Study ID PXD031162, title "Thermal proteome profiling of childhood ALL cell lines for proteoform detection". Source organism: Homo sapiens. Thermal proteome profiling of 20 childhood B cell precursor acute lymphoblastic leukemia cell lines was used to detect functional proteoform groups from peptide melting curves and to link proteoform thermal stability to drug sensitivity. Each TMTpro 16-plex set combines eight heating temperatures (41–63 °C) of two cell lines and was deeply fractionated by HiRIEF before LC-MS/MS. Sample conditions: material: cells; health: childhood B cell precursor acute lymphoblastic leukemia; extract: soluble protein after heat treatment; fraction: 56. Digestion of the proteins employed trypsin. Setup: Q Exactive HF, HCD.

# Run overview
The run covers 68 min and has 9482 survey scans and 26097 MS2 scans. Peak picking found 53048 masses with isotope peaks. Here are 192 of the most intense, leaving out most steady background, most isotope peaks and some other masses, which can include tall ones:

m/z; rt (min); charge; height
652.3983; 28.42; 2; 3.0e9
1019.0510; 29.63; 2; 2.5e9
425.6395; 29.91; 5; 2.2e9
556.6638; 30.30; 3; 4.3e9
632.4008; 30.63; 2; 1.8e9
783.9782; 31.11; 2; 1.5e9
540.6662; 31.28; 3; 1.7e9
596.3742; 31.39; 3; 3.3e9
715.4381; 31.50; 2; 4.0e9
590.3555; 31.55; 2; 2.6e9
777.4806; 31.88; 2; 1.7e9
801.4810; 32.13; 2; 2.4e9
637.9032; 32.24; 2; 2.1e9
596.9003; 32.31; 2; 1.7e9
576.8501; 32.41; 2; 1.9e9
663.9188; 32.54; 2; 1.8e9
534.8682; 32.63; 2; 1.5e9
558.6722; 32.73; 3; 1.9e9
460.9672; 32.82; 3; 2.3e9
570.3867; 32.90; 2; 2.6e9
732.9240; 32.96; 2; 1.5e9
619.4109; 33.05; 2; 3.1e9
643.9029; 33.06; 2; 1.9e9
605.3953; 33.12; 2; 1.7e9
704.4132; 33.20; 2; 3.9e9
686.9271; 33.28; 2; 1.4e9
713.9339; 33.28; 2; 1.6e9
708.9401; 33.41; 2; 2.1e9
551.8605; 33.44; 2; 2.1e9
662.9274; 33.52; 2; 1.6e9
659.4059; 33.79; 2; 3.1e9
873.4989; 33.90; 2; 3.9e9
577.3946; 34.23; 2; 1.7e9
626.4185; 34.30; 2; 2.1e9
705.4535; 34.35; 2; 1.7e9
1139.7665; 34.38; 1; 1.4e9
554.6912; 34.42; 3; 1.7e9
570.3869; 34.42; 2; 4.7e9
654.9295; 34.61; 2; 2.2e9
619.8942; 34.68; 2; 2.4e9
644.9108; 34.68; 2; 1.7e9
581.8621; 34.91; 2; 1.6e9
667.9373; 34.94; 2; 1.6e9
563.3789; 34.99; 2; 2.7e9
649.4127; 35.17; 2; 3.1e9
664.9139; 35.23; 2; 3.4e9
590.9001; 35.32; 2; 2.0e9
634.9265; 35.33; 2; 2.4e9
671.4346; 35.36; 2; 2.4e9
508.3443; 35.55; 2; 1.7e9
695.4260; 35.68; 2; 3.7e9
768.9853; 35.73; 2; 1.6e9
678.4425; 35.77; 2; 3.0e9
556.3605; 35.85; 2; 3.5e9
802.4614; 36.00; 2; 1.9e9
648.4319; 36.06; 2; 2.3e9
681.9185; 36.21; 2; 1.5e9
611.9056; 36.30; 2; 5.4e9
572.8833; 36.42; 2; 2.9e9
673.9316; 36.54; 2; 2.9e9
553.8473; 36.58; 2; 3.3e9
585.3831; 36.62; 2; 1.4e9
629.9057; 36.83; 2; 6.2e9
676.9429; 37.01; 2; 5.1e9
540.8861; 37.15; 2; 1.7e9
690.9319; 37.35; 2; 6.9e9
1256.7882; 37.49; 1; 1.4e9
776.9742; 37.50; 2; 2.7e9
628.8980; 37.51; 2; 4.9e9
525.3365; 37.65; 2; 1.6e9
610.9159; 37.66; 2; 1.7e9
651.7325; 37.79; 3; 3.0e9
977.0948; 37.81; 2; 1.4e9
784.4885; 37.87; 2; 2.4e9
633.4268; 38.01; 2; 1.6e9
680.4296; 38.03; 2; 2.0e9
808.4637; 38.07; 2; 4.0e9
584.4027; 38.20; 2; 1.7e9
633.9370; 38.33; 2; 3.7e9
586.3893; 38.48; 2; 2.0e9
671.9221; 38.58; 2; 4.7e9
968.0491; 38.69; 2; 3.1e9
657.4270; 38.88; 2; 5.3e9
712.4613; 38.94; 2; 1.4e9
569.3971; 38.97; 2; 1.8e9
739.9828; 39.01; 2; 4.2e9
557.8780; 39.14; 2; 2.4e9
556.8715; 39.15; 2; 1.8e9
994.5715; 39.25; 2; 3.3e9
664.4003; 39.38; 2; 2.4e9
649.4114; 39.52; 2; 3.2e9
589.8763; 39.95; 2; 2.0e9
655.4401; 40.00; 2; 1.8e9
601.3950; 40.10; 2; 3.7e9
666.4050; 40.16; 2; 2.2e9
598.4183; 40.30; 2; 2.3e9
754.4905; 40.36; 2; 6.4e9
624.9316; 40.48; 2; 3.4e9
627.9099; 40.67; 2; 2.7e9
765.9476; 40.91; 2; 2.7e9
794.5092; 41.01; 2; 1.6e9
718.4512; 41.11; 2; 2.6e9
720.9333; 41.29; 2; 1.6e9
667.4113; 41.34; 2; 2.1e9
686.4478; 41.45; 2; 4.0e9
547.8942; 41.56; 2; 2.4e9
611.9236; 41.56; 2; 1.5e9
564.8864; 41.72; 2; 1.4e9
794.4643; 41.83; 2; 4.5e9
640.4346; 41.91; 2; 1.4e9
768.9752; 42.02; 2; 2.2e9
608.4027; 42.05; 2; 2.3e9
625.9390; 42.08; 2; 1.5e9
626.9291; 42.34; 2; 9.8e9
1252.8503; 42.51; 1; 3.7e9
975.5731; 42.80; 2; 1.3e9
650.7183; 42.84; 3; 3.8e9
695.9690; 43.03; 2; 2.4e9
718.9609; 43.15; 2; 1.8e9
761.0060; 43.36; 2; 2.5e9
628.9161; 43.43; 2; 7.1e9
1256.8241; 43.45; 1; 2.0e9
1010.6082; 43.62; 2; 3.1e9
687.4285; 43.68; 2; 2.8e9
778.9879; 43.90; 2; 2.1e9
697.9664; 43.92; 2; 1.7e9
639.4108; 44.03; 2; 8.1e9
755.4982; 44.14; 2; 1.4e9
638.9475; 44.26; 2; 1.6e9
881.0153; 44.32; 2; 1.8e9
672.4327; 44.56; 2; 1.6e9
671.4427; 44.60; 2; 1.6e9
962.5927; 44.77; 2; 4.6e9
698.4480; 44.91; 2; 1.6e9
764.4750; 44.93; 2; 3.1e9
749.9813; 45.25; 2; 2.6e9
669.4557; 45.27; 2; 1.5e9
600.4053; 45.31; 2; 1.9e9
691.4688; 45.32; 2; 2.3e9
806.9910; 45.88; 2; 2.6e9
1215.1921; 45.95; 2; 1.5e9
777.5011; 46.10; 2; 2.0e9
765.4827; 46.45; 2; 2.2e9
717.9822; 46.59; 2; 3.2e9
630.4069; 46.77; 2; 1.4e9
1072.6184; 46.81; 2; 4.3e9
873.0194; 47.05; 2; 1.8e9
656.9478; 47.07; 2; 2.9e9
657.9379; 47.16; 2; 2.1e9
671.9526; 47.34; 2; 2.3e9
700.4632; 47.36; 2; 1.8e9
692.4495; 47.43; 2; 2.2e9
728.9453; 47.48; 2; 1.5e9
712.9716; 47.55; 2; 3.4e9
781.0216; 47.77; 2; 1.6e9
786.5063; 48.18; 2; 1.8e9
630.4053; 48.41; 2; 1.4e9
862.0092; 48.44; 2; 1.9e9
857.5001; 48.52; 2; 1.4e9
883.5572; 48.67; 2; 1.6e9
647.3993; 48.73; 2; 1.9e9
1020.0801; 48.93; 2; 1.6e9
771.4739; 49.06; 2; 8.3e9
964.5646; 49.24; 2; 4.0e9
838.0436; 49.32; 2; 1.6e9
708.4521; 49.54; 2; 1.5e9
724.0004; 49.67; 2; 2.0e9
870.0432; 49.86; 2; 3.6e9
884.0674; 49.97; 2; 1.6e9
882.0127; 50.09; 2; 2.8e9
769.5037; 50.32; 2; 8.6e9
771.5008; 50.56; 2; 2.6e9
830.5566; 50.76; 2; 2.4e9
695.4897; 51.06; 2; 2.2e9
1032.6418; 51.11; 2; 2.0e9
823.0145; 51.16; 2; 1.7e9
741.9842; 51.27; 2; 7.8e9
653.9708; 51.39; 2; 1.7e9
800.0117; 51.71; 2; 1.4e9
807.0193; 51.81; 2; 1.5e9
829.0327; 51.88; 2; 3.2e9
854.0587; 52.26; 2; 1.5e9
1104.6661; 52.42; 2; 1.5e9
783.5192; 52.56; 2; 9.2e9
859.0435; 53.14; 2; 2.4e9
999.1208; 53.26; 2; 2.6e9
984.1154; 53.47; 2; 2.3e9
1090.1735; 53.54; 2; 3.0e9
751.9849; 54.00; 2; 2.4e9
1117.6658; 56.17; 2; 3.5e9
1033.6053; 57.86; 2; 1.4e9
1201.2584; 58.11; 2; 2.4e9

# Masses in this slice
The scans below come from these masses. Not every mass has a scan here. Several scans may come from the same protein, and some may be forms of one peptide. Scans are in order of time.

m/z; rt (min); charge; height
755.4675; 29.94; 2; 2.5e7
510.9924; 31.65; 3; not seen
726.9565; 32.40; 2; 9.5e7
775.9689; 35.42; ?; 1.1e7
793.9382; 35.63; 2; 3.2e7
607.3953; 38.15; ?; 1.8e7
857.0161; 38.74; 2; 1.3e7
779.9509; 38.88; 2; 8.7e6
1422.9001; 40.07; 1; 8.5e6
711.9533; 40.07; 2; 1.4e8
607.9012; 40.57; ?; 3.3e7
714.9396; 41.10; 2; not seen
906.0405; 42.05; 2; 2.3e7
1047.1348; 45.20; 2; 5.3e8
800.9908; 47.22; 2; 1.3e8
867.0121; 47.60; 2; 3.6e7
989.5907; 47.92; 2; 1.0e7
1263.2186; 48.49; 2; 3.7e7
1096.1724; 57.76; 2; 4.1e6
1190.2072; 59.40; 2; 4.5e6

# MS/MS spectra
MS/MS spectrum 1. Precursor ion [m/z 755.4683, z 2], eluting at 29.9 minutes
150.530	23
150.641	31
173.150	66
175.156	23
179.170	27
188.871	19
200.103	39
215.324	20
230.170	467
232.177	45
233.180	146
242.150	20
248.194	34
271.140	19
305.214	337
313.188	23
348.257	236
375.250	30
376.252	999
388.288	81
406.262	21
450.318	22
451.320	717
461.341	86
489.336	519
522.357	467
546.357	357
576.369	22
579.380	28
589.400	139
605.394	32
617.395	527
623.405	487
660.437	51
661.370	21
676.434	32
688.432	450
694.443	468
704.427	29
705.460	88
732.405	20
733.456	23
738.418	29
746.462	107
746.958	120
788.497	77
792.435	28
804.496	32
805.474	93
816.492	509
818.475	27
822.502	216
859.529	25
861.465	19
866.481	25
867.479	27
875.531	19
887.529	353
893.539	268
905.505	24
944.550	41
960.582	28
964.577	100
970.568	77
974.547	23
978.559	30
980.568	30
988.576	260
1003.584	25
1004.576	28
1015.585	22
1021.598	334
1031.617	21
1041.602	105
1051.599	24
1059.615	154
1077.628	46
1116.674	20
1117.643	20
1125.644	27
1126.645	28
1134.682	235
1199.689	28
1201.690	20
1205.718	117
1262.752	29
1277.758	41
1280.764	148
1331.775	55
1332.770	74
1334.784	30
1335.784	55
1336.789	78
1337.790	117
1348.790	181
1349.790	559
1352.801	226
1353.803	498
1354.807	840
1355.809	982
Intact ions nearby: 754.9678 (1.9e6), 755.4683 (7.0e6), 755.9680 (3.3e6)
Peptide: [+304.2071]-ALGAAQATAK[+304.2071]
Probability: 99%
Explained peaks:
376.252,b(1)
451.320,y(1)
617.395,b(4)
489.336,b(2)
816.492,b(6)
623.405,y(3)
694.443,y(4)
522.357,y(2)
688.432,b(5)
546.357,b(3)
887.529,b(7)
305.214,tag ion
1021.598,y(8)
893.539,y(6)
988.576,b(8)
348.257,a(1)
1134.682,y(9)
822.502,y(5)
1059.615,b(9)
589.400,a(4)
746.958,parent-NH3^2
746.462,parent-H2O^2
1041.602,b(9)-H2O
964.577,y(7)
805.474,y(5)-NH3
461.341,a(2)
970.568,b(8)-H2O
788.497,a(6)
660.437,a(5)
200.103,int(AQ)
804.496,y(5)-H2O
676.434,y(4)-H2O
605.394,y(3)-H2O
1004.576,y(8)-NH3
960.582,a(8)
1003.584,y(8)-H2O
859.529,a(7)
313.188,int(LGAA)
1031.617,a(9)
1116.674,y(9)-H2O
242.150,int(LGA)
271.140,int(AAQ)
875.531,y(6)-H2O

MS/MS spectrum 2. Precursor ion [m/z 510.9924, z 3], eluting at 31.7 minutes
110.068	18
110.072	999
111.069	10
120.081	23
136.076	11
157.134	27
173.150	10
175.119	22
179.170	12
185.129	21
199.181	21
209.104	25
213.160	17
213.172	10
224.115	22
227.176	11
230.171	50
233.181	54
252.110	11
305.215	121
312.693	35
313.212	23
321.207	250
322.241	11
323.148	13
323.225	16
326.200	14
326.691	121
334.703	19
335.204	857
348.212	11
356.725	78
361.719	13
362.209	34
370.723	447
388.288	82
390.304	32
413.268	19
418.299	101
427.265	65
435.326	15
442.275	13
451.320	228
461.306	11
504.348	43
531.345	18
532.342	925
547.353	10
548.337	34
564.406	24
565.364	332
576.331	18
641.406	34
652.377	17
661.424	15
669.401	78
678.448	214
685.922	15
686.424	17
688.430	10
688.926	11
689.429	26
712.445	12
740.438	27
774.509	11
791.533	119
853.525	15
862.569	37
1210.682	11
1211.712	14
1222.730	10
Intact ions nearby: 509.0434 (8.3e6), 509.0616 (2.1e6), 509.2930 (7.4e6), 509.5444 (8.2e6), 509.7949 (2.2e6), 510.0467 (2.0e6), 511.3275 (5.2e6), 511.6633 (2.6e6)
Peptide: [+304.2071]-INHALLNK[+304.2071]
Probability: 99%
Explained peaks:
110.072,immonium H
532.342,b(2)
335.204,b(3)^2
370.723,b(4)^2
565.364,y(2)
451.320,y(1)
678.448,y(3)
326.691,b(3)-NH3^2
305.215,tag ion
791.533,y(4)
418.299,b(1)
669.401,b(3)
427.265,b(5)^2
504.348,a(2)
862.569,y(5)
641.406,a(3)
362.209,b(4)-NH3^2
548.337,y(2)-NH3
390.304,a(1)
157.134,int(AL-CO)
740.438,b(4)
209.104,int(HA)
224.115,int(NH-CO)
199.181,int(LL-CO)
185.129,int(AL)
652.377,b(3)-NH3
661.424,y(3)-NH3
853.525,b(5)
326.200,b(3)-H2O^2
323.148,int(NHA)
361.719,b(4)-H2O^2
712.445,a(4)
774.509,y(4)-NH3
227.176,int(LL)
252.110,int(NH)
547.353,y(2)-H2O

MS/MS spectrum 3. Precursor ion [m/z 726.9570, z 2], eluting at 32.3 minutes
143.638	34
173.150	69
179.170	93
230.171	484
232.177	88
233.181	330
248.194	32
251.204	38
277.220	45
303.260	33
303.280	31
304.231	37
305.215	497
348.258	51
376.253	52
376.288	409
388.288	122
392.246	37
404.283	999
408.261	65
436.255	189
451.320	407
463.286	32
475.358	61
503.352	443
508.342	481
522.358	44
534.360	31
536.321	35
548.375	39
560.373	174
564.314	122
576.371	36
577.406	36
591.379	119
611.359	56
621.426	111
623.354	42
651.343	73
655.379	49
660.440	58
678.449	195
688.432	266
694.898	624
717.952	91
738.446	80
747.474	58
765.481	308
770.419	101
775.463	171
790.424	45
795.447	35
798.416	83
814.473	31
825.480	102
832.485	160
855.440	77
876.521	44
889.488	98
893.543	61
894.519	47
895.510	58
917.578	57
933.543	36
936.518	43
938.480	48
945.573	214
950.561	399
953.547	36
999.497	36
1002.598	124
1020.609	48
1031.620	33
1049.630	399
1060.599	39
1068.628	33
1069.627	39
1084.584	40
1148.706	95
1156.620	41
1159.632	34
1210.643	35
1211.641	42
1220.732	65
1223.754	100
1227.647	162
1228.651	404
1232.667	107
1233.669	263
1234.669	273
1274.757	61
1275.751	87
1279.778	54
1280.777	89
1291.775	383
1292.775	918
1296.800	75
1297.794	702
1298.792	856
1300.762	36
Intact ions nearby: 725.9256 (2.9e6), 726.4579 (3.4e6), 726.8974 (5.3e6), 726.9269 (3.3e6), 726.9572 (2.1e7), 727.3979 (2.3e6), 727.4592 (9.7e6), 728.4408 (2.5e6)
Peptide: [+304.2071]-VVGQSGLGK[+304.2071]
Probability: 99%
Explained peaks:
404.283,b(1)
305.215,tag ion
508.342,y(2)
503.352,b(2)
376.288,a(1)
451.320,y(1)
1049.630,y(8)
950.561,y(7)
765.481,y(5)
688.432,b(4)
945.573,b(7)
678.449,y(4)
560.373,b(3)
775.463,b(5)
832.485,b(6)
1002.598,b(8)
621.426,y(3)
717.952,parent-H2O^2
893.543,y(6)
475.358,a(2)
747.474,y(5)-H2O
660.440,y(4)-H2O
917.578,a(7)
933.543,y(7)-NH3
1031.620,y(8)-H2O
814.473,b(6)-H2O

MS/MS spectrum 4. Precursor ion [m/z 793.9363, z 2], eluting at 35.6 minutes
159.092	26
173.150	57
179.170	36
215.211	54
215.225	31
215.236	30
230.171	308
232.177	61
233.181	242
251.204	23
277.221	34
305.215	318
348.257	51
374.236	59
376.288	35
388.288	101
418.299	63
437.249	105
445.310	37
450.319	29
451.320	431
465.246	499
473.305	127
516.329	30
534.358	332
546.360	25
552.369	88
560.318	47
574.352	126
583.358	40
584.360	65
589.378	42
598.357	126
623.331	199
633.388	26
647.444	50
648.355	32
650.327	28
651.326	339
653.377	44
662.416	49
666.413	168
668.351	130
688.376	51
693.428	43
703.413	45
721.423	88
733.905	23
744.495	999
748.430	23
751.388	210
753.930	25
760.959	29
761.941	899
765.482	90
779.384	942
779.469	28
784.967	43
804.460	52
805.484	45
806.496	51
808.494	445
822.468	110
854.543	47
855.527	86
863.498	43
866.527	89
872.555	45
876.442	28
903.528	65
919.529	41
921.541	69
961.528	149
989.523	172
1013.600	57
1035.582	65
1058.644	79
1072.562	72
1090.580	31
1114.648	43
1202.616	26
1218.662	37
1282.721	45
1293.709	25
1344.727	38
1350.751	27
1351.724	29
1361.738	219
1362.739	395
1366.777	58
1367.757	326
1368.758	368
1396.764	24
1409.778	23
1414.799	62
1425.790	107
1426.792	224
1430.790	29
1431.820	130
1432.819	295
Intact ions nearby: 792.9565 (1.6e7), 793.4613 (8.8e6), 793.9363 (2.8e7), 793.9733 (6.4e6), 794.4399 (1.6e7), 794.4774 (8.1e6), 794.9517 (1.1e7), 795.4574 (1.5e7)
Peptide: [+304.2071]-C[+57.0215]WQPIM[+15.9949]K[+304.2071]
Probability: 99%
Explained peaks:
744.495,y(4)-CH4SO
779.384,b(3)
761.941,parent-CH4SO^2
465.246,b(1)
808.494,y(4)
451.320,y(1)
651.326,b(2)
534.358,y(2)-CH4SO
305.215,tag ion
751.388,a(3)
623.331,a(2)
989.523,b(5)
961.528,a(5)
598.357,y(2)
437.249,a(1)
1072.562,b(6)-CH4SO
647.444,y(3)-CH4SO
872.555,y(5)-CH4SO
693.428,y(3)-H2O
919.529,y(5)-NH3
876.442,b(4)
159.092,immonium W

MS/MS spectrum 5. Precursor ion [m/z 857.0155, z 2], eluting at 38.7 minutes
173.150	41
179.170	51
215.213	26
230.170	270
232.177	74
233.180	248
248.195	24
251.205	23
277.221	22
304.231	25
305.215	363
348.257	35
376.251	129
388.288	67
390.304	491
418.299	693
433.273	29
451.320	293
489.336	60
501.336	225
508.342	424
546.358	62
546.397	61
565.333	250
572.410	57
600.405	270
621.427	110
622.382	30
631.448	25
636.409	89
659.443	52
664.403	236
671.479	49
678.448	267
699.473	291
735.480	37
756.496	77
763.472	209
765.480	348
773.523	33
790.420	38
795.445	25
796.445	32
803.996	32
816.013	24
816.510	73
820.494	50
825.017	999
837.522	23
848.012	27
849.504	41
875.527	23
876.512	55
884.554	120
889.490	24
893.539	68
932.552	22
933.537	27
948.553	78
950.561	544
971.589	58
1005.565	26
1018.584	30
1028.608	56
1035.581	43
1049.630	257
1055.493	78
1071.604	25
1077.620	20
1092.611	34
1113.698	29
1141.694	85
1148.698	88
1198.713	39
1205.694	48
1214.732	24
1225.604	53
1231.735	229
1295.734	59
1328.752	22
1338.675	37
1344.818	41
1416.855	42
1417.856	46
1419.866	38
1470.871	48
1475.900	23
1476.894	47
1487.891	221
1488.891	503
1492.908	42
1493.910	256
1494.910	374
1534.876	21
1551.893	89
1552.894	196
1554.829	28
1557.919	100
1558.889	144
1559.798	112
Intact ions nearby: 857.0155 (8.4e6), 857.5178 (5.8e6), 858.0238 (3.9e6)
Relative to scan 3, the neutral mass is about 260.12 Da heavier. Shared peaks include scan 3's y(1), y(2), y(3), y(4), y(5), y(6), y(7) and y(8). Moved by the same mass: scan 3's b(1) to 664.403 (b(3) here), b(2) to 763.472 (b(4) here), b(3) to 820.494 (b(5) here), b(4) to 948.553 (b(6) here), b(5) to 1035.581 (b(7) here).
Peptide: [+304.2071]-IM[+15.9949]VVGQSGLGK[+304.2071]
Probability: 99%
Explained peaks:
825.017,parent-CH4SO^2
418.299,b(1)
950.561,y(7)
390.304,a(1)
508.342,y(2)
305.215,tag ion
765.480,y(5)
451.320,y(1)
699.473,b(4)-CH4SO
600.405,b(3)-CH4SO
678.448,y(4)
1049.630,y(8)
565.333,b(2)
664.403,b(3)
1231.735,y(10)-CH4SO
501.336,b(2)-CH4SO
763.472,b(4)
884.554,b(6)-CH4SO
621.427,y(3)
636.409,a(3)
1148.698,y(9)
1141.694,b(9)-CH4SO
948.553,b(6)
756.496,b(5)-CH4SO
893.539,y(6)
1295.734,y(10)
971.589,b(7)-CH4SO
1028.608,b(8)-CH4SO
876.512,y(6)-NH3
820.494,b(5)
1205.694,b(9)
1035.581,b(7)
1198.713,b(10)-CH4SO
735.480,a(4)
1092.611,b(8)
933.537,y(7)-NH3
848.012,parent-H2O^2
875.527,y(6)-H2O
932.552,y(7)-H2O

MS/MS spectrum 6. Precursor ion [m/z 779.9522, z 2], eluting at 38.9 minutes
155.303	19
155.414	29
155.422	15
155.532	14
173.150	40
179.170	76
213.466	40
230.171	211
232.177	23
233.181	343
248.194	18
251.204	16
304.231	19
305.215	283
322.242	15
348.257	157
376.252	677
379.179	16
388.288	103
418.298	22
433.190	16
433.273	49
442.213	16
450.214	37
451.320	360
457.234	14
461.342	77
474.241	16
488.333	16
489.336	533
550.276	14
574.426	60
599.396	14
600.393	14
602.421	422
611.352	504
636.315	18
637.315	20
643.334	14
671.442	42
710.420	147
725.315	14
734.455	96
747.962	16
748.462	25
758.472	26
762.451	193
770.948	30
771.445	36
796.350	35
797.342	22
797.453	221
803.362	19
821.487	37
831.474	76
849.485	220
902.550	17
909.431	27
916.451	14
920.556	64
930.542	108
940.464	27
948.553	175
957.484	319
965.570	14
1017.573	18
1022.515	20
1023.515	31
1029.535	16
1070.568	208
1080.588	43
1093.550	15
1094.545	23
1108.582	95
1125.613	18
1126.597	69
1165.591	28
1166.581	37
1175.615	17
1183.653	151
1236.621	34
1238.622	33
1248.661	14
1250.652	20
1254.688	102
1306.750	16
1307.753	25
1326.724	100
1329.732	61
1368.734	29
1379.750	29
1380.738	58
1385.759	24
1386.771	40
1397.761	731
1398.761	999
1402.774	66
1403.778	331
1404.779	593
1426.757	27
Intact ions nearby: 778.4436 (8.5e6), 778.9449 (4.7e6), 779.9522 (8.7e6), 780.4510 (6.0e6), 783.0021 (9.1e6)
Peptide: [+304.2071]-ALLC[+57.0215]SVC[+57.0215]K[+304.2071]
Probability: 99%
Explained peaks:
376.252,b(1)
489.336,b(2)
611.352,y(2)
602.421,b(3)
451.320,y(1)
957.484,y(5)
305.215,tag ion
797.453,y(4)
849.485,b(5)
1070.568,y(6)
762.451,b(4)
948.553,b(6)
348.257,a(1)
1183.653,y(7)
710.420,y(3)
930.542,b(6)-H2O
734.455,a(4)
1108.582,b(7)
461.342,a(2)
831.474,b(5)-H2O
920.556,a(6)
574.426,a(3)
1080.588,a(7)
821.487,a(5)
771.445,parent-NH3^2
770.948,parent-H2O^2
940.464,y(5)-NH3
474.241,int(LLC[+57.0215]S)

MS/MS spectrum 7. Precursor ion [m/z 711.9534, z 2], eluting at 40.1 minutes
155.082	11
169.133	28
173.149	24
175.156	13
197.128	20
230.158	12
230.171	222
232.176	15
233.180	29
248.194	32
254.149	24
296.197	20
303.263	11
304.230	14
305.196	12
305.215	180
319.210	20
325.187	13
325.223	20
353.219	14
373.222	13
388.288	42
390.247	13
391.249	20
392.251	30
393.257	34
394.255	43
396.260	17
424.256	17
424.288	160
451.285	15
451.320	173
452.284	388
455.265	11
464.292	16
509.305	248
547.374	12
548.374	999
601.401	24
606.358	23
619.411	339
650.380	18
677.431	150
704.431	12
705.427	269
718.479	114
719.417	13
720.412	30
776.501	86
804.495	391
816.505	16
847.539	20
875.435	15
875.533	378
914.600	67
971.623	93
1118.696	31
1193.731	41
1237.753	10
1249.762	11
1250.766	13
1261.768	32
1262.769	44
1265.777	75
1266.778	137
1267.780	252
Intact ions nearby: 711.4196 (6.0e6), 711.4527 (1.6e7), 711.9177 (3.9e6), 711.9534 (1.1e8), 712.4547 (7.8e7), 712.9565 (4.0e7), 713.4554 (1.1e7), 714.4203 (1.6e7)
Peptide: [+304.2071]-FGPVVAPK[+304.2071]
Probability: 99%
Explained peaks:
548.374,y(2)
804.495,b(5)
452.284,b(1)
875.533,b(6)
619.411,y(3)
705.427,b(4)
509.305,b(2)
305.215,tag ion
451.320,y(1)
424.288,a(1)
677.431,a(4)
718.479,y(4)
971.623,y(7)
776.501,a(5)
914.600,y(6)
169.133,int(PV-CO)
254.149,int(GPV)
601.401,y(3)-H2O
606.358,b(3)
296.197,int(PVV)
197.128,int(PV)
847.539,a(6)
353.219,int(GPVV)
155.082,int(GP)

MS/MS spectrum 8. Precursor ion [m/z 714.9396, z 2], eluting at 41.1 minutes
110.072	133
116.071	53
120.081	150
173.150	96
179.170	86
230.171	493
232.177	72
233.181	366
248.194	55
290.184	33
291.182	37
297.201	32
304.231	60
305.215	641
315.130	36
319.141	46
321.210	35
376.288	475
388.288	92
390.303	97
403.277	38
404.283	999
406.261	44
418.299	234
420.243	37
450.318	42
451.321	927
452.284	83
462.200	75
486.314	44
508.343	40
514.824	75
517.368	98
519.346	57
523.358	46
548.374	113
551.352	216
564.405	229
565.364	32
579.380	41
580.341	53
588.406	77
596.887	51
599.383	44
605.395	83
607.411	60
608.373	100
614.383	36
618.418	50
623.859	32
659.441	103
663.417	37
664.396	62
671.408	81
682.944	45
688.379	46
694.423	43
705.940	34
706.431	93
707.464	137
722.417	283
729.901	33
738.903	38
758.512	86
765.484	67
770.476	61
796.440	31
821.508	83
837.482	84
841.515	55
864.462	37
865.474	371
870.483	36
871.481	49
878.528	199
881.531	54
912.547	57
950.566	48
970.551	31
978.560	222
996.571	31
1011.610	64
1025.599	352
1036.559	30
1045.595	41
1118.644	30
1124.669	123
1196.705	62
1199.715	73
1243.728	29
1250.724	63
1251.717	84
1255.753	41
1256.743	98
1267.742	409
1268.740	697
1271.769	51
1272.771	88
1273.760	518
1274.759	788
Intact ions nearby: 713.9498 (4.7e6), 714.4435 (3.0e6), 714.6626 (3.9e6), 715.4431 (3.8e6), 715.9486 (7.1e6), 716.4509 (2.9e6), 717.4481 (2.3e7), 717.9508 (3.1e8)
Peptide: [+304.2071]-VFGNE[+14.0157]IK[+304.2071]
Probability: 90%
Explained peaks:
404.283,b(1)
451.321,y(1)
305.215,tag ion
376.288,a(1)
865.474,b(5)
1025.599,y(6)
722.417,b(4)
564.405,y(2)
978.560,b(6)
551.352,b(2)
878.528,y(5)
120.081,immonium F
707.464,y(3)
608.373,b(3)
706.431,parent-NH3^2
837.482,a(5)
821.508,y(4)
462.200,int(FGNE[+14.0157])
950.566,a(6)
523.358,a(2)
319.141,int(FGN)
694.423,a(4)
315.130,int(GNE[+14.0157])
705.940,parent-H2O^2

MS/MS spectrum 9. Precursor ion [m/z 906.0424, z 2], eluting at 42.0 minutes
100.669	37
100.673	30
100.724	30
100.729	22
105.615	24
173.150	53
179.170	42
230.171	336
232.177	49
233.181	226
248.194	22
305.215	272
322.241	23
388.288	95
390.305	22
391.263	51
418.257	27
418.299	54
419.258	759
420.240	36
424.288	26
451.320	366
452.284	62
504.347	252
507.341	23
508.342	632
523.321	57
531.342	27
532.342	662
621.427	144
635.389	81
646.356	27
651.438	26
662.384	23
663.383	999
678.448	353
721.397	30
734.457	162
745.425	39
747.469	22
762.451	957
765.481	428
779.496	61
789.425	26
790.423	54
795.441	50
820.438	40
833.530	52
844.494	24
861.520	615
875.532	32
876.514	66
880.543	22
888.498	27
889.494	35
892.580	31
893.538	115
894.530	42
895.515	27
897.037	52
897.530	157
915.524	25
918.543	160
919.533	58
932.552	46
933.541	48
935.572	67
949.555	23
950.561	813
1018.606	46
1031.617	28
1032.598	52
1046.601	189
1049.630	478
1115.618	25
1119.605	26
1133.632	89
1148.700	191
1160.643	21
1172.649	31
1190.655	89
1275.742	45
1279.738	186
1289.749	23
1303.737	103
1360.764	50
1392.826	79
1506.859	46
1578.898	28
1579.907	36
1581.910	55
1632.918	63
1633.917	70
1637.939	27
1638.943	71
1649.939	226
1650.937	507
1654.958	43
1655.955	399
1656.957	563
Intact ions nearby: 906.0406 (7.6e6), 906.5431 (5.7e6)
Compared with scan 3, this peptide measures about 358.17 Da heavier. The peaks in common include that scan's y(1), y(2), y(3), y(4), y(5), y(6), y(7) and y(8). Moved by the same mass: that scan's b(1) to 762.451 (b(4) here), b(2) to 861.520 (b(5) here), b(3) to 918.543 (b(6) here), b(4) to 1046.601 (b(7) here), b(5) to 1133.632 (b(8) here).
Peptide: [+304.2071]-NIMVVGQSGLGK[+304.2071]
Probability: 99%
Explained peaks:
663.383,b(3)
762.451,b(4)
950.561,y(7)
419.258,b(1)
532.342,b(2)
508.342,y(2)
861.520,b(5)
1049.630,y(8)
765.481,y(5)
451.320,y(1)
678.448,y(4)
305.215,tag ion
504.347,a(2)
1148.700,y(9)
1046.601,b(7)
1279.738,y(10)
734.457,a(4)
918.543,b(6)
897.530,parent-NH3^2
621.427,y(3)
893.538,y(6)
1303.737,b(10)
1133.632,b(8)
1190.655,b(9)
635.389,a(3)
1392.826,y(11)
876.514,y(6)-NH3
833.530,a(5)
897.037,parent-H2O^2
1032.598,y(8)-NH3
391.263,a(1)
1360.764,b(11)
933.541,y(7)-NH3
1018.606,a(7)
932.552,y(7)-H2O
1275.742,a(10)
745.425,b(4)-NH3
875.532,y(6)-H2O
1172.649,b(9)-H2O
1031.617,y(8)-H2O
646.356,b(3)-NH3
1115.618,b(8)-H2O
844.494,b(5)-NH3
747.469,y(5)-H2O

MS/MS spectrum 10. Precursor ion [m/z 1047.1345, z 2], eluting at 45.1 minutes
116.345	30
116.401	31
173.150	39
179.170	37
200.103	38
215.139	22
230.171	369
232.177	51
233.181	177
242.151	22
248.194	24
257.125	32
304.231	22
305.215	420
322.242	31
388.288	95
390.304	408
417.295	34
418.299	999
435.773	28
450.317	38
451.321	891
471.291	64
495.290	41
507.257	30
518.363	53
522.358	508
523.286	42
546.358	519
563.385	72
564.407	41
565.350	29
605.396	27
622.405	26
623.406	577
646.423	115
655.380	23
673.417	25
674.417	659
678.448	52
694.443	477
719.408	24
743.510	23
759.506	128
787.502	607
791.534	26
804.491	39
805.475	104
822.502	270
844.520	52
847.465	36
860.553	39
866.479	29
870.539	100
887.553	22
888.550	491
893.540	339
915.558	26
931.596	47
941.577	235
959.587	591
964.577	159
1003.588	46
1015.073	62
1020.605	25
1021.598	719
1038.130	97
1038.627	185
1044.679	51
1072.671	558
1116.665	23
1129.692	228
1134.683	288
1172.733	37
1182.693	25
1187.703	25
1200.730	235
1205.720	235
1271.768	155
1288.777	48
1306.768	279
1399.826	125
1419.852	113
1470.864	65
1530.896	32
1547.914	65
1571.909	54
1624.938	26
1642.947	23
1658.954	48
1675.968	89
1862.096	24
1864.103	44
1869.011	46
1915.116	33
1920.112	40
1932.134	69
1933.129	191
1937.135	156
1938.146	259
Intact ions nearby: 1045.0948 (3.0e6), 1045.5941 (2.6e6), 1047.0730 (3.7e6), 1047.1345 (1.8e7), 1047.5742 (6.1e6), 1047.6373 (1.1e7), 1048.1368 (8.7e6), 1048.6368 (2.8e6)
Compared with scan 1, this peptide measures about 583.33 Da heavier. Shared peaks include that scan's y(2), y(3), y(4), y(5), y(6), y(7), y(8) and y(9). Moved by the same mass: scan 1's b(1) to 959.587 (b(6) here), b(2) to 1072.671 (b(7) here), b(3) to 1129.692 (b(8) here), b(4) to 1200.730 (b(9) here), b(5) to 1271.768 (b(10) here).
Peptide: [+304.2071]-IQQLTALGAAQATAK[+304.2071]
Probability: 99%
Explained peaks:
418.299,b(1)
451.321,y(1)
1021.598,y(8)
674.417,b(3)
787.502,b(4)
959.587,b(6)
623.406,y(3)
1072.671,b(7)
546.358,b(2)
522.358,y(2)
888.550,b(5)
694.443,y(4)
305.215,tag ion
390.304,a(1)
893.540,y(6)
1134.683,y(9)
1306.768,y(11)
822.502,y(5)
1205.720,y(10)
941.577,b(6)-H2O
1200.730,b(9)
1129.692,b(8)
1038.627,parent-NH3^2
964.577,y(7)
1271.768,b(10)
759.506,a(4)
1399.826,b(11)
646.423,a(3)
1419.852,y(12)
805.475,y(5)-NH3
870.539,b(5)-H2O
1038.130,parent-H2O^2
1675.968,y(14)
1470.864,b(12)
1547.914,y(13)
1571.909,b(13)
518.363,a(2)
1044.679,a(7)
1658.954,y(14)-NH3
931.596,a(6)
1003.588,y(8)-H2O
804.491,y(5)-H2O
860.553,a(5)
200.103,int(AQ)
1172.733,a(9)
1530.896,y(13)-NH3
257.125,int(QQ)
605.396,y(3)-H2O
1624.938,b(14)-H2O
1187.703,y(10)-H2O
1642.947,b(14)
1116.665,y(9)-H2O
215.139,int(LT)
242.151,int(QL)

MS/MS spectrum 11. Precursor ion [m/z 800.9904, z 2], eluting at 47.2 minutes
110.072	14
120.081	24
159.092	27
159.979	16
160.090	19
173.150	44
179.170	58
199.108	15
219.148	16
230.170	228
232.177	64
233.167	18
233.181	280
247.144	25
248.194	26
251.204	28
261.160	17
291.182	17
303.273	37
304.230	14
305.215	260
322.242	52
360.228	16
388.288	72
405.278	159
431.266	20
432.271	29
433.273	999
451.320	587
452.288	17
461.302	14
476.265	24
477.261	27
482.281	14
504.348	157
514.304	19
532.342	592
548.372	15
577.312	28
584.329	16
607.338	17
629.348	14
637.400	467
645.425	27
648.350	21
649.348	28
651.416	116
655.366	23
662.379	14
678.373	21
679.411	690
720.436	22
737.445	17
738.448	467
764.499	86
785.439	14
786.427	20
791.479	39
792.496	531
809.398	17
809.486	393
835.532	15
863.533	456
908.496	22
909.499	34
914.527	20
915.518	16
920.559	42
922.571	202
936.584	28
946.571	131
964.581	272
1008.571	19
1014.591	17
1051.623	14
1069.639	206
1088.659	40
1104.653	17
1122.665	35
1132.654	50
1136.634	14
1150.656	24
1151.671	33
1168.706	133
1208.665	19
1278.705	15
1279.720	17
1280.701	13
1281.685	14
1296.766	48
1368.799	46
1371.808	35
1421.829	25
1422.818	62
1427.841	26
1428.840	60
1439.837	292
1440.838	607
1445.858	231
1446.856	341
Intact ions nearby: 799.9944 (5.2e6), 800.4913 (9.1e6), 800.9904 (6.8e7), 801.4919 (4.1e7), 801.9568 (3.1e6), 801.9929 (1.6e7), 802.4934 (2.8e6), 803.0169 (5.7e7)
Peptide: [+304.2071]-QVFLATWK[+304.2071]
Probability: 99%
Explained peaks:
433.273,b(1)
679.411,b(3)
532.342,b(2)
451.320,y(1)
792.496,b(4)
637.400,y(2)
738.448,y(3)
863.533,b(5)
809.486,y(4)
964.581,b(6)
305.215,tag ion
1069.639,y(6)
922.571,y(5)
405.278,a(1)
504.348,a(2)
1168.706,y(7)
946.571,b(6)-H2O
651.416,a(3)
764.499,a(4)
1132.654,b(7)-H2O
791.479,y(4)-H2O
1122.665,a(7)
1151.671,y(7)-NH3
936.584,a(6)
159.092,immonium W
247.144,int(VF)
1150.656,b(7)
120.081,immonium F
720.436,y(3)-H2O
431.266,int(VFLA)
233.167,int(FL-CO)
261.160,int(FL)
219.148,int(VF-CO)
360.228,int(VFL)
835.532,a(5)
662.379,b(3)-NH3
1051.623,y(6)-H2O

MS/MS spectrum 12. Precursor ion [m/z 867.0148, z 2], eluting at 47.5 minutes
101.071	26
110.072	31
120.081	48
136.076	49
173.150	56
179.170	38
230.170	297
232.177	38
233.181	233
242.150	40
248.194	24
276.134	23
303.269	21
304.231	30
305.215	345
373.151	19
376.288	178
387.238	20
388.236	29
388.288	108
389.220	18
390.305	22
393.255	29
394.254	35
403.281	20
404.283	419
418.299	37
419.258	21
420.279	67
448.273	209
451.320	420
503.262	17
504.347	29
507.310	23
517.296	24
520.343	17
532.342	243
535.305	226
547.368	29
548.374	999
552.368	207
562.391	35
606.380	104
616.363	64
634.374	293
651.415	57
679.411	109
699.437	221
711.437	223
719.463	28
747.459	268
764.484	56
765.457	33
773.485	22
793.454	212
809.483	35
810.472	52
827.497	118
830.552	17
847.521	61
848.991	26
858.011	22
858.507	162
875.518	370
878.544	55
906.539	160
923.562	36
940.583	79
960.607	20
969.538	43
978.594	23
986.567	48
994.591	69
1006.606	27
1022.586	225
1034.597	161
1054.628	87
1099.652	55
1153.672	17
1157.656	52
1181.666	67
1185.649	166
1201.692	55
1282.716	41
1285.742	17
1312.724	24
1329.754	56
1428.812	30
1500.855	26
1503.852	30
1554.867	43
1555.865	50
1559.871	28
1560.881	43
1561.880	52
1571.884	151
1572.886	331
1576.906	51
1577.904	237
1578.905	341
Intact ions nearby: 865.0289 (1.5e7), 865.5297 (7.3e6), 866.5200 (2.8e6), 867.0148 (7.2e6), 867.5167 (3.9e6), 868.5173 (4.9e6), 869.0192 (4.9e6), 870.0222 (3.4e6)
Peptide: [+304.2071]-E[+14.0157]SVLQFYPK[+304.2071]
Probability: 90%
Explained peaks:
548.374,y(2)
451.320,y(1)
875.518,b(5)
305.215,tag ion
634.374,b(3)
747.459,b(4)
535.305,b(2)
1022.586,b(6)
711.437,y(3)
448.273,b(1)
1185.649,b(7)
858.507,y(4)
606.380,a(3)
994.591,a(6)
420.279,a(1)
616.363,b(3)-H2O
847.521,a(5)
1099.652,y(6)
1157.656,a(7)
136.076,immonium Y
986.567,y(5)
120.081,immonium F
969.538,y(5)-NH3
242.150,int(LQ)
719.463,a(4)
101.071,immonium Q
517.296,b(2)-H2O
507.310,a(2)
276.134,int(QF)
858.011,parent-H2O^2
389.220,int(LQF)
1285.742,y(8)
Likely also present: [+304.2071]-VQFNLQFTK[+304.2071] [z=2] - b(2) 532.342, y(2) 552.368, b(3) 679.411, y(3) 699.437, b(4) 793.454, y(4) 827.497, b(5) 906.539, y(5) 940.583, b(6) 1034.597, y(6) 1054.628, b(7) 1181.666, y(7) 1201.692, b(8) 1282.716, y(8) 1329.754

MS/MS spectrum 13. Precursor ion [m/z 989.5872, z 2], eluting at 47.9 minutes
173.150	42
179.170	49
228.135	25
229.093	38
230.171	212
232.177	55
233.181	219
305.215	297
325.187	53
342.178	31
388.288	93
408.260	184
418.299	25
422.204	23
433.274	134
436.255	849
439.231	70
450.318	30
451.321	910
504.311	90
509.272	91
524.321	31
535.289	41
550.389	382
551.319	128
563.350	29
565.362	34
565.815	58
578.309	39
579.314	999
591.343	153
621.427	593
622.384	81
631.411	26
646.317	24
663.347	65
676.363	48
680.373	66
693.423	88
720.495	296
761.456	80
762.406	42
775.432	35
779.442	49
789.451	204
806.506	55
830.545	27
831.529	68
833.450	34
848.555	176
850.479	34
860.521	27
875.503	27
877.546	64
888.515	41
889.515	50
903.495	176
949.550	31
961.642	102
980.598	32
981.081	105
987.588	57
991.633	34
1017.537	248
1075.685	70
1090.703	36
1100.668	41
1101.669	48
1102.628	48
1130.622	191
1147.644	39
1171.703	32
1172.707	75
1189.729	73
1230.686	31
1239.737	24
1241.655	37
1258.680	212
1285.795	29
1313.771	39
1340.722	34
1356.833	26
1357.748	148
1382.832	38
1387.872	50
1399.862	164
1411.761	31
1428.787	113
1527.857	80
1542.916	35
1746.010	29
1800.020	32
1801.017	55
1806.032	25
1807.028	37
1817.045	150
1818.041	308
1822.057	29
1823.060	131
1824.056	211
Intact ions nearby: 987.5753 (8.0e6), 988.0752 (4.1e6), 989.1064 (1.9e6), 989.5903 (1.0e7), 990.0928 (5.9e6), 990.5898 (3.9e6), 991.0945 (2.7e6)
Peptide: [+304.2071]-ME[+14.0157]PLNNLQVAVK[+304.2071]
Probability: 90%
Explained peaks:
579.314,b(2)
451.321,y(1)
436.255,b(1)
621.427,y(3)
550.389,y(2)
305.215,tag ion
720.495,y(4)
1017.537,b(6)
1258.680,b(8)
789.451,b(4)
1130.622,b(7)
408.260,a(1)
848.555,y(5)
903.495,b(5)
1399.862,y(10)
1357.748,b(9)
551.319,a(2)
1428.787,b(10)
981.081,parent-NH3^2
961.642,y(6)
1527.857,b(11)
761.456,a(4)
1172.707,y(8)-NH3
1189.729,y(8)
439.231,int(PLNN)
1075.685,y(7)
831.529,y(5)-NH3
680.373,int(PLNNLQ)
325.187,int(PLN)
676.363,b(3)
1102.628,a(7)
229.093,int(NN)
1382.832,y(10)-NH3
1241.655,b(8)-NH3
1542.916,y(11)
1340.722,b(9)-NH3
1230.686,a(8)
342.178,int(LNN)
1411.761,b(10)-NH3
875.503,a(5)
228.135,int(LN)

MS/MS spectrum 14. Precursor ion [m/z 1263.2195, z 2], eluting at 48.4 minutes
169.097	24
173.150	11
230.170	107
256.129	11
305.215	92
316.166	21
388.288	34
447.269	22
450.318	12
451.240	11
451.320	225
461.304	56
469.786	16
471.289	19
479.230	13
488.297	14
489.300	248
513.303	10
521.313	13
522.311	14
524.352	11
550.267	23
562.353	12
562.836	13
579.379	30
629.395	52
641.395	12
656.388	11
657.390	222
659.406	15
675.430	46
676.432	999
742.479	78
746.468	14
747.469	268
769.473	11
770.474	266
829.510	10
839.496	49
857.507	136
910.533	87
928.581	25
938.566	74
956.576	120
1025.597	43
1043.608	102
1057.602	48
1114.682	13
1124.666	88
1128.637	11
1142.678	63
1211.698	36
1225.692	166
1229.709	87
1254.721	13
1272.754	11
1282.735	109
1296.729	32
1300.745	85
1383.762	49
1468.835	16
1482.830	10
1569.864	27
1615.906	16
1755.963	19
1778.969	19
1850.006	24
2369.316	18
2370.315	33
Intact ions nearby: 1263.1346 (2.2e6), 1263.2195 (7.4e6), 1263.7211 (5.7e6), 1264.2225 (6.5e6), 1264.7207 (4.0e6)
Peptide: [+304.2071]-PSPAISVSVSAPAFYAPQK[+304.2071]
Probability: 99%
Explained peaks:
676.432,y(3)
747.469,y(4)
770.474,b(5)
489.300,b(2)
451.320,y(1)
657.390,b(4)
1225.692,y(8)
857.507,b(6)
956.576,b(7)
1282.735,b(11)-H2O
1043.608,b(8)
305.215,tag ion
1124.666,b(9)-H2O
1229.709,b(10)
910.533,y(5)
1300.745,b(11)
742.479,a(5)
938.566,b(7)-H2O
1142.678,b(9)
461.304,a(2)
629.395,a(4)
1383.762,y(10)
839.496,b(6)-H2O
1057.602,y(6)
1025.597,b(8)-H2O
1211.698,b(10)-H2O
1296.729,y(9)
579.379,y(2)
1569.864,y(12)
928.581,a(7)
1850.006,b(16)
169.097,int(PA)
550.267,int(PAFYA)
316.166,int(PAF)
471.289,b(2)-H2O
1778.969,b(15)
1755.963,y(14)
1615.906,b(14)
1468.835,b(13)
659.406,y(3)-NH3
1114.682,a(9)
479.230,int(PAFY)
562.353,y(2)-NH3
1128.637,y(7)
1272.754,a(11)
256.129,int(SPA)
829.510,a(6)
1482.830,y(11)

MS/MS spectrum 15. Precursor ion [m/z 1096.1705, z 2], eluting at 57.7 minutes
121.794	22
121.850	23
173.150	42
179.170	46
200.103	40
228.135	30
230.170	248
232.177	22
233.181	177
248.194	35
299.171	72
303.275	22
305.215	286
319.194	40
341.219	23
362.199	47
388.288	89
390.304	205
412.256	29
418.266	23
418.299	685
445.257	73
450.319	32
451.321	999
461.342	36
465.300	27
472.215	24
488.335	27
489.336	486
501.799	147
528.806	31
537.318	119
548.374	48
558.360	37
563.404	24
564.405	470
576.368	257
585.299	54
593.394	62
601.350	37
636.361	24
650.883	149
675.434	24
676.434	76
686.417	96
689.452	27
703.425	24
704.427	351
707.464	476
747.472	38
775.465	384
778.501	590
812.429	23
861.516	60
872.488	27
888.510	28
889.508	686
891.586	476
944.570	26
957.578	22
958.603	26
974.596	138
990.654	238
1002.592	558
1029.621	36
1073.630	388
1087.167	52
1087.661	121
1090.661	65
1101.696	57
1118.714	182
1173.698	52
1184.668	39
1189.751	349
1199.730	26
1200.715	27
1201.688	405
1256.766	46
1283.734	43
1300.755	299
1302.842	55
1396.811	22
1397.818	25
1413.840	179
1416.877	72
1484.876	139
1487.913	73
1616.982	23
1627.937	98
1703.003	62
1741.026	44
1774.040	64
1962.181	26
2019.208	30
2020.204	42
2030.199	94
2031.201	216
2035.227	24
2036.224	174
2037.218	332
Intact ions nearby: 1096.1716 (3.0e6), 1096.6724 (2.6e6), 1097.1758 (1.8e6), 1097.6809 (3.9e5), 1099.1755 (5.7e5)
Peptide: [+304.2071]-LASQANIAQVLAE[+14.0157]LK[+304.2071]
Probability: 90%
Explained peaks:
451.321,y(1)
889.508,b(6)
418.299,b(1)
778.501,y(4)
1002.592,b(7)
489.336,b(2)
707.464,y(3)
891.586,y(5)
564.405,y(2)
1201.688,b(9)
1073.630,b(8)
775.465,b(5)
704.427,b(4)
1189.751,y(8)
1300.755,b(10)
305.215,tag ion
576.368,b(3)
990.654,y(6)
390.304,a(1)
1118.714,y(7)
1413.840,b(11)
1484.876,b(12)
974.596,a(7)
1087.661,parent-NH3^2
1627.937,b(13)
686.417,b(4)-H2O
676.434,a(4)
1487.913,y(11)
299.171,int(ANI)
1416.877,y(10)
1774.040,y(14)
1703.003,y(13)
861.516,a(6)
1101.696,y(7)-NH3
1302.842,y(9)
1087.167,parent-H2O^2
1173.698,a(9)
548.374,a(3)
1741.026,b(14)
1283.734,b(10)-NH3
200.103,int(QA)
1184.668,b(9)-NH3
747.472,a(5)
558.360,b(3)-H2O
461.342,a(2)
228.135,int(NI)
412.256,int(IAQV)
689.452,y(3)-H2O
872.488,b(6)-NH3
1397.818,b(11)-NH3 isotope
341.219,int(QVL)
1396.811,b(11)-NH3

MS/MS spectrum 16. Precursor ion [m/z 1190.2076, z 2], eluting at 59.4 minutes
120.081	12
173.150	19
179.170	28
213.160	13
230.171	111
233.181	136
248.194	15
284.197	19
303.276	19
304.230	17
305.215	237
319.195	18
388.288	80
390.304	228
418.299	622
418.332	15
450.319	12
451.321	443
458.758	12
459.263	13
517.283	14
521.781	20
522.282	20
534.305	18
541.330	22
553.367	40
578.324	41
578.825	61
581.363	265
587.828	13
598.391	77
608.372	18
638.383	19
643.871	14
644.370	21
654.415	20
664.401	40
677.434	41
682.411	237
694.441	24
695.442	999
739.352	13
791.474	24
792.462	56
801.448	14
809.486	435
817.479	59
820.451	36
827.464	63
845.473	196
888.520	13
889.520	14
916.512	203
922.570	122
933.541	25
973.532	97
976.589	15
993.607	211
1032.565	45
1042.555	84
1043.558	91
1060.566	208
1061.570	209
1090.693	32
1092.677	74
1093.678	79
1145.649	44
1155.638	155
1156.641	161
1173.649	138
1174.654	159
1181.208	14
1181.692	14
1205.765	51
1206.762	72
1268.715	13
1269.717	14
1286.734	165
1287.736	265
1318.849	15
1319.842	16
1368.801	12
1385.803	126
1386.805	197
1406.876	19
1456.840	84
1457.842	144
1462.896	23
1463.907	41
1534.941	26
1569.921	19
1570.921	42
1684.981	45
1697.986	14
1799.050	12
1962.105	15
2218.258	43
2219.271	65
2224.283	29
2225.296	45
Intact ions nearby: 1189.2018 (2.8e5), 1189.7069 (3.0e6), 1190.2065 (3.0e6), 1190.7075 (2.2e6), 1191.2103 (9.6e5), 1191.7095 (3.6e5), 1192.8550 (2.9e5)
Peptide: [+304.2071]-IYTYAGSILVAINPFK[+304.2071] selected as M+1
Probability: 99%
Explained peaks:
695.442,y(3)
418.299,b(1)
451.321,y(1)
809.486,y(4)
581.363,b(2)
1287.736,b(9) isotope
305.215,tag ion
682.411,b(3)
390.304,a(1)
993.607,y(6)
1061.570,b(7) isotope
1060.566,b(7)
916.512,b(5)
1386.805,b(10) isotope
845.473,b(4)
1286.734,b(9)
1156.641,b(8)-H2O isotope
1174.654,b(8) isotope
1155.638,b(8)-H2O
1457.842,b(11) isotope
1173.649,b(8)
1385.803,b(10)
922.570,y(5)
973.532,b(6)
1043.558,b(7)-H2O isotope
1456.840,b(11)
1042.555,b(7)-H2O
1093.678,y(7) isotope
598.391,y(2)
1092.677,y(7)
1206.762,y(8) isotope
827.464,b(4)-H2O
817.479,a(4)
792.462,y(4)-NH3
1205.765,y(8)
1032.565,a(7)
1145.649,a(8)
1570.921,b(12) isotope
1463.907,y(11) isotope
677.434,y(3)-H2O
664.401,b(3)-H2O
553.367,a(2)
694.441,y(10)-H2O^2
791.474,y(4)-H2O
1462.896,y(11)
654.415,a(3)
1569.921,b(12)
284.197,int(LVA)
1319.842,y(9) isotope
1318.849,y(9)
976.589,y(6)-NH3
1269.717,b(9)-H2O isotope
889.520,a(5) isotope
888.520,a(5)
1268.715,b(9)-H2O
213.160,int(LV)
120.081,immonium F

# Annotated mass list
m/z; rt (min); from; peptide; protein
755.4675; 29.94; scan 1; [+304.2071]-ALGAAQATAK[+304.2071]; PFDN5
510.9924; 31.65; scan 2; [+304.2071]-INHALLNK[+304.2071]; MYO9B
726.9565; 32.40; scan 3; [+304.2071]-VVGQSGLGK[+304.2071]; SEPTIN9 (or a close relative)
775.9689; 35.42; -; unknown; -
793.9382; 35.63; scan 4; [+304.2071]-C[+57.0215]WQPIM[+15.9949]K[+304.2071]; SEPTIN9
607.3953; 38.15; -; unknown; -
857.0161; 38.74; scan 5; [+304.2071]-IM[+15.9949]VVGQSGLGK[+304.2071]; SEPTIN9 (or a close relative)
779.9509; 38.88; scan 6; [+304.2071]-ALLC[+57.0215]SVC[+57.0215]K[+304.2071]; MYO9B
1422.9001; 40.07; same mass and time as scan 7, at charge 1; [+304.2071]-FGPVVAPK[+304.2071]; ZYX
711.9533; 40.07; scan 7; [+304.2071]-FGPVVAPK[+304.2071]; ZYX
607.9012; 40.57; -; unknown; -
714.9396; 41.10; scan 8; [+304.2071]-VFGNE[+14.0157]IK[+304.2071]; NCL
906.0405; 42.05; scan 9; [+304.2071]-NIMVVGQSGLGK[+304.2071]; SEPTIN9 (or a close relative)
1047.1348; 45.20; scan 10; [+304.2071]-IQQLTALGAAQATAK[+304.2071]; PFDN5
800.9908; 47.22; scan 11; [+304.2071]-QVFLATWK[+304.2071]; AP2B1
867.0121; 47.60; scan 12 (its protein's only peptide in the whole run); [+304.2071]-E[+14.0157]SVLQFYPK[+304.2071]; UBA2 (rests on one peptide)
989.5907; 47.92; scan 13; [+304.2071]-ME[+14.0157]PLNNLQVAVK[+304.2071]; AP2B1 (or a close relative)
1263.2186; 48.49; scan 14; [+304.2071]-PSPAISVSVSAPAFYAPQK[+304.2071]; ZYX
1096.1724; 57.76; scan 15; [+304.2071]-LASQANIAQVLAE[+14.0157]LK[+304.2071]; AP2B1 (or a close relative)
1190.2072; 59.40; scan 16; [+304.2071]-IYTYAGSILVAINPFK[+304.2071] selected as M+1; MYO9B

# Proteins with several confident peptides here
- Scans 1 and 10: 2 peptides of Prefoldin subunit 5 (PFDN5, Q99471). These scans cover residues 139-153 of its 154 residues.
- Scans 2, 6 and 16: 3 peptides of Unconventional myosin-IXb (MYO9B, Q13459). These scans cover residues 175-190, 497-504 and 1659-1666 of its 2157 residues.
- Scans 3, 4, 5 and 9: 4 peptides of Septin-9 (SEPTIN9, Q9UHD8). These scans cover residues 300-311 and 375-381 of its 586 residues. 3 of the peptides could also come from a close relative.
- Scans 7 and 14: 2 peptides of Zyxin (ZYX, Q15942). These scans cover residues 6-24 and 26-33 of its 572 residues.
- Scans 11, 13 and 15: 3 peptides of AP-2 complex subunit beta (AP2B1, P63010). These scans cover residues 345-359, 797-808 and 835-842 of its 937 residues. 2 of the peptides could also come from a close relative.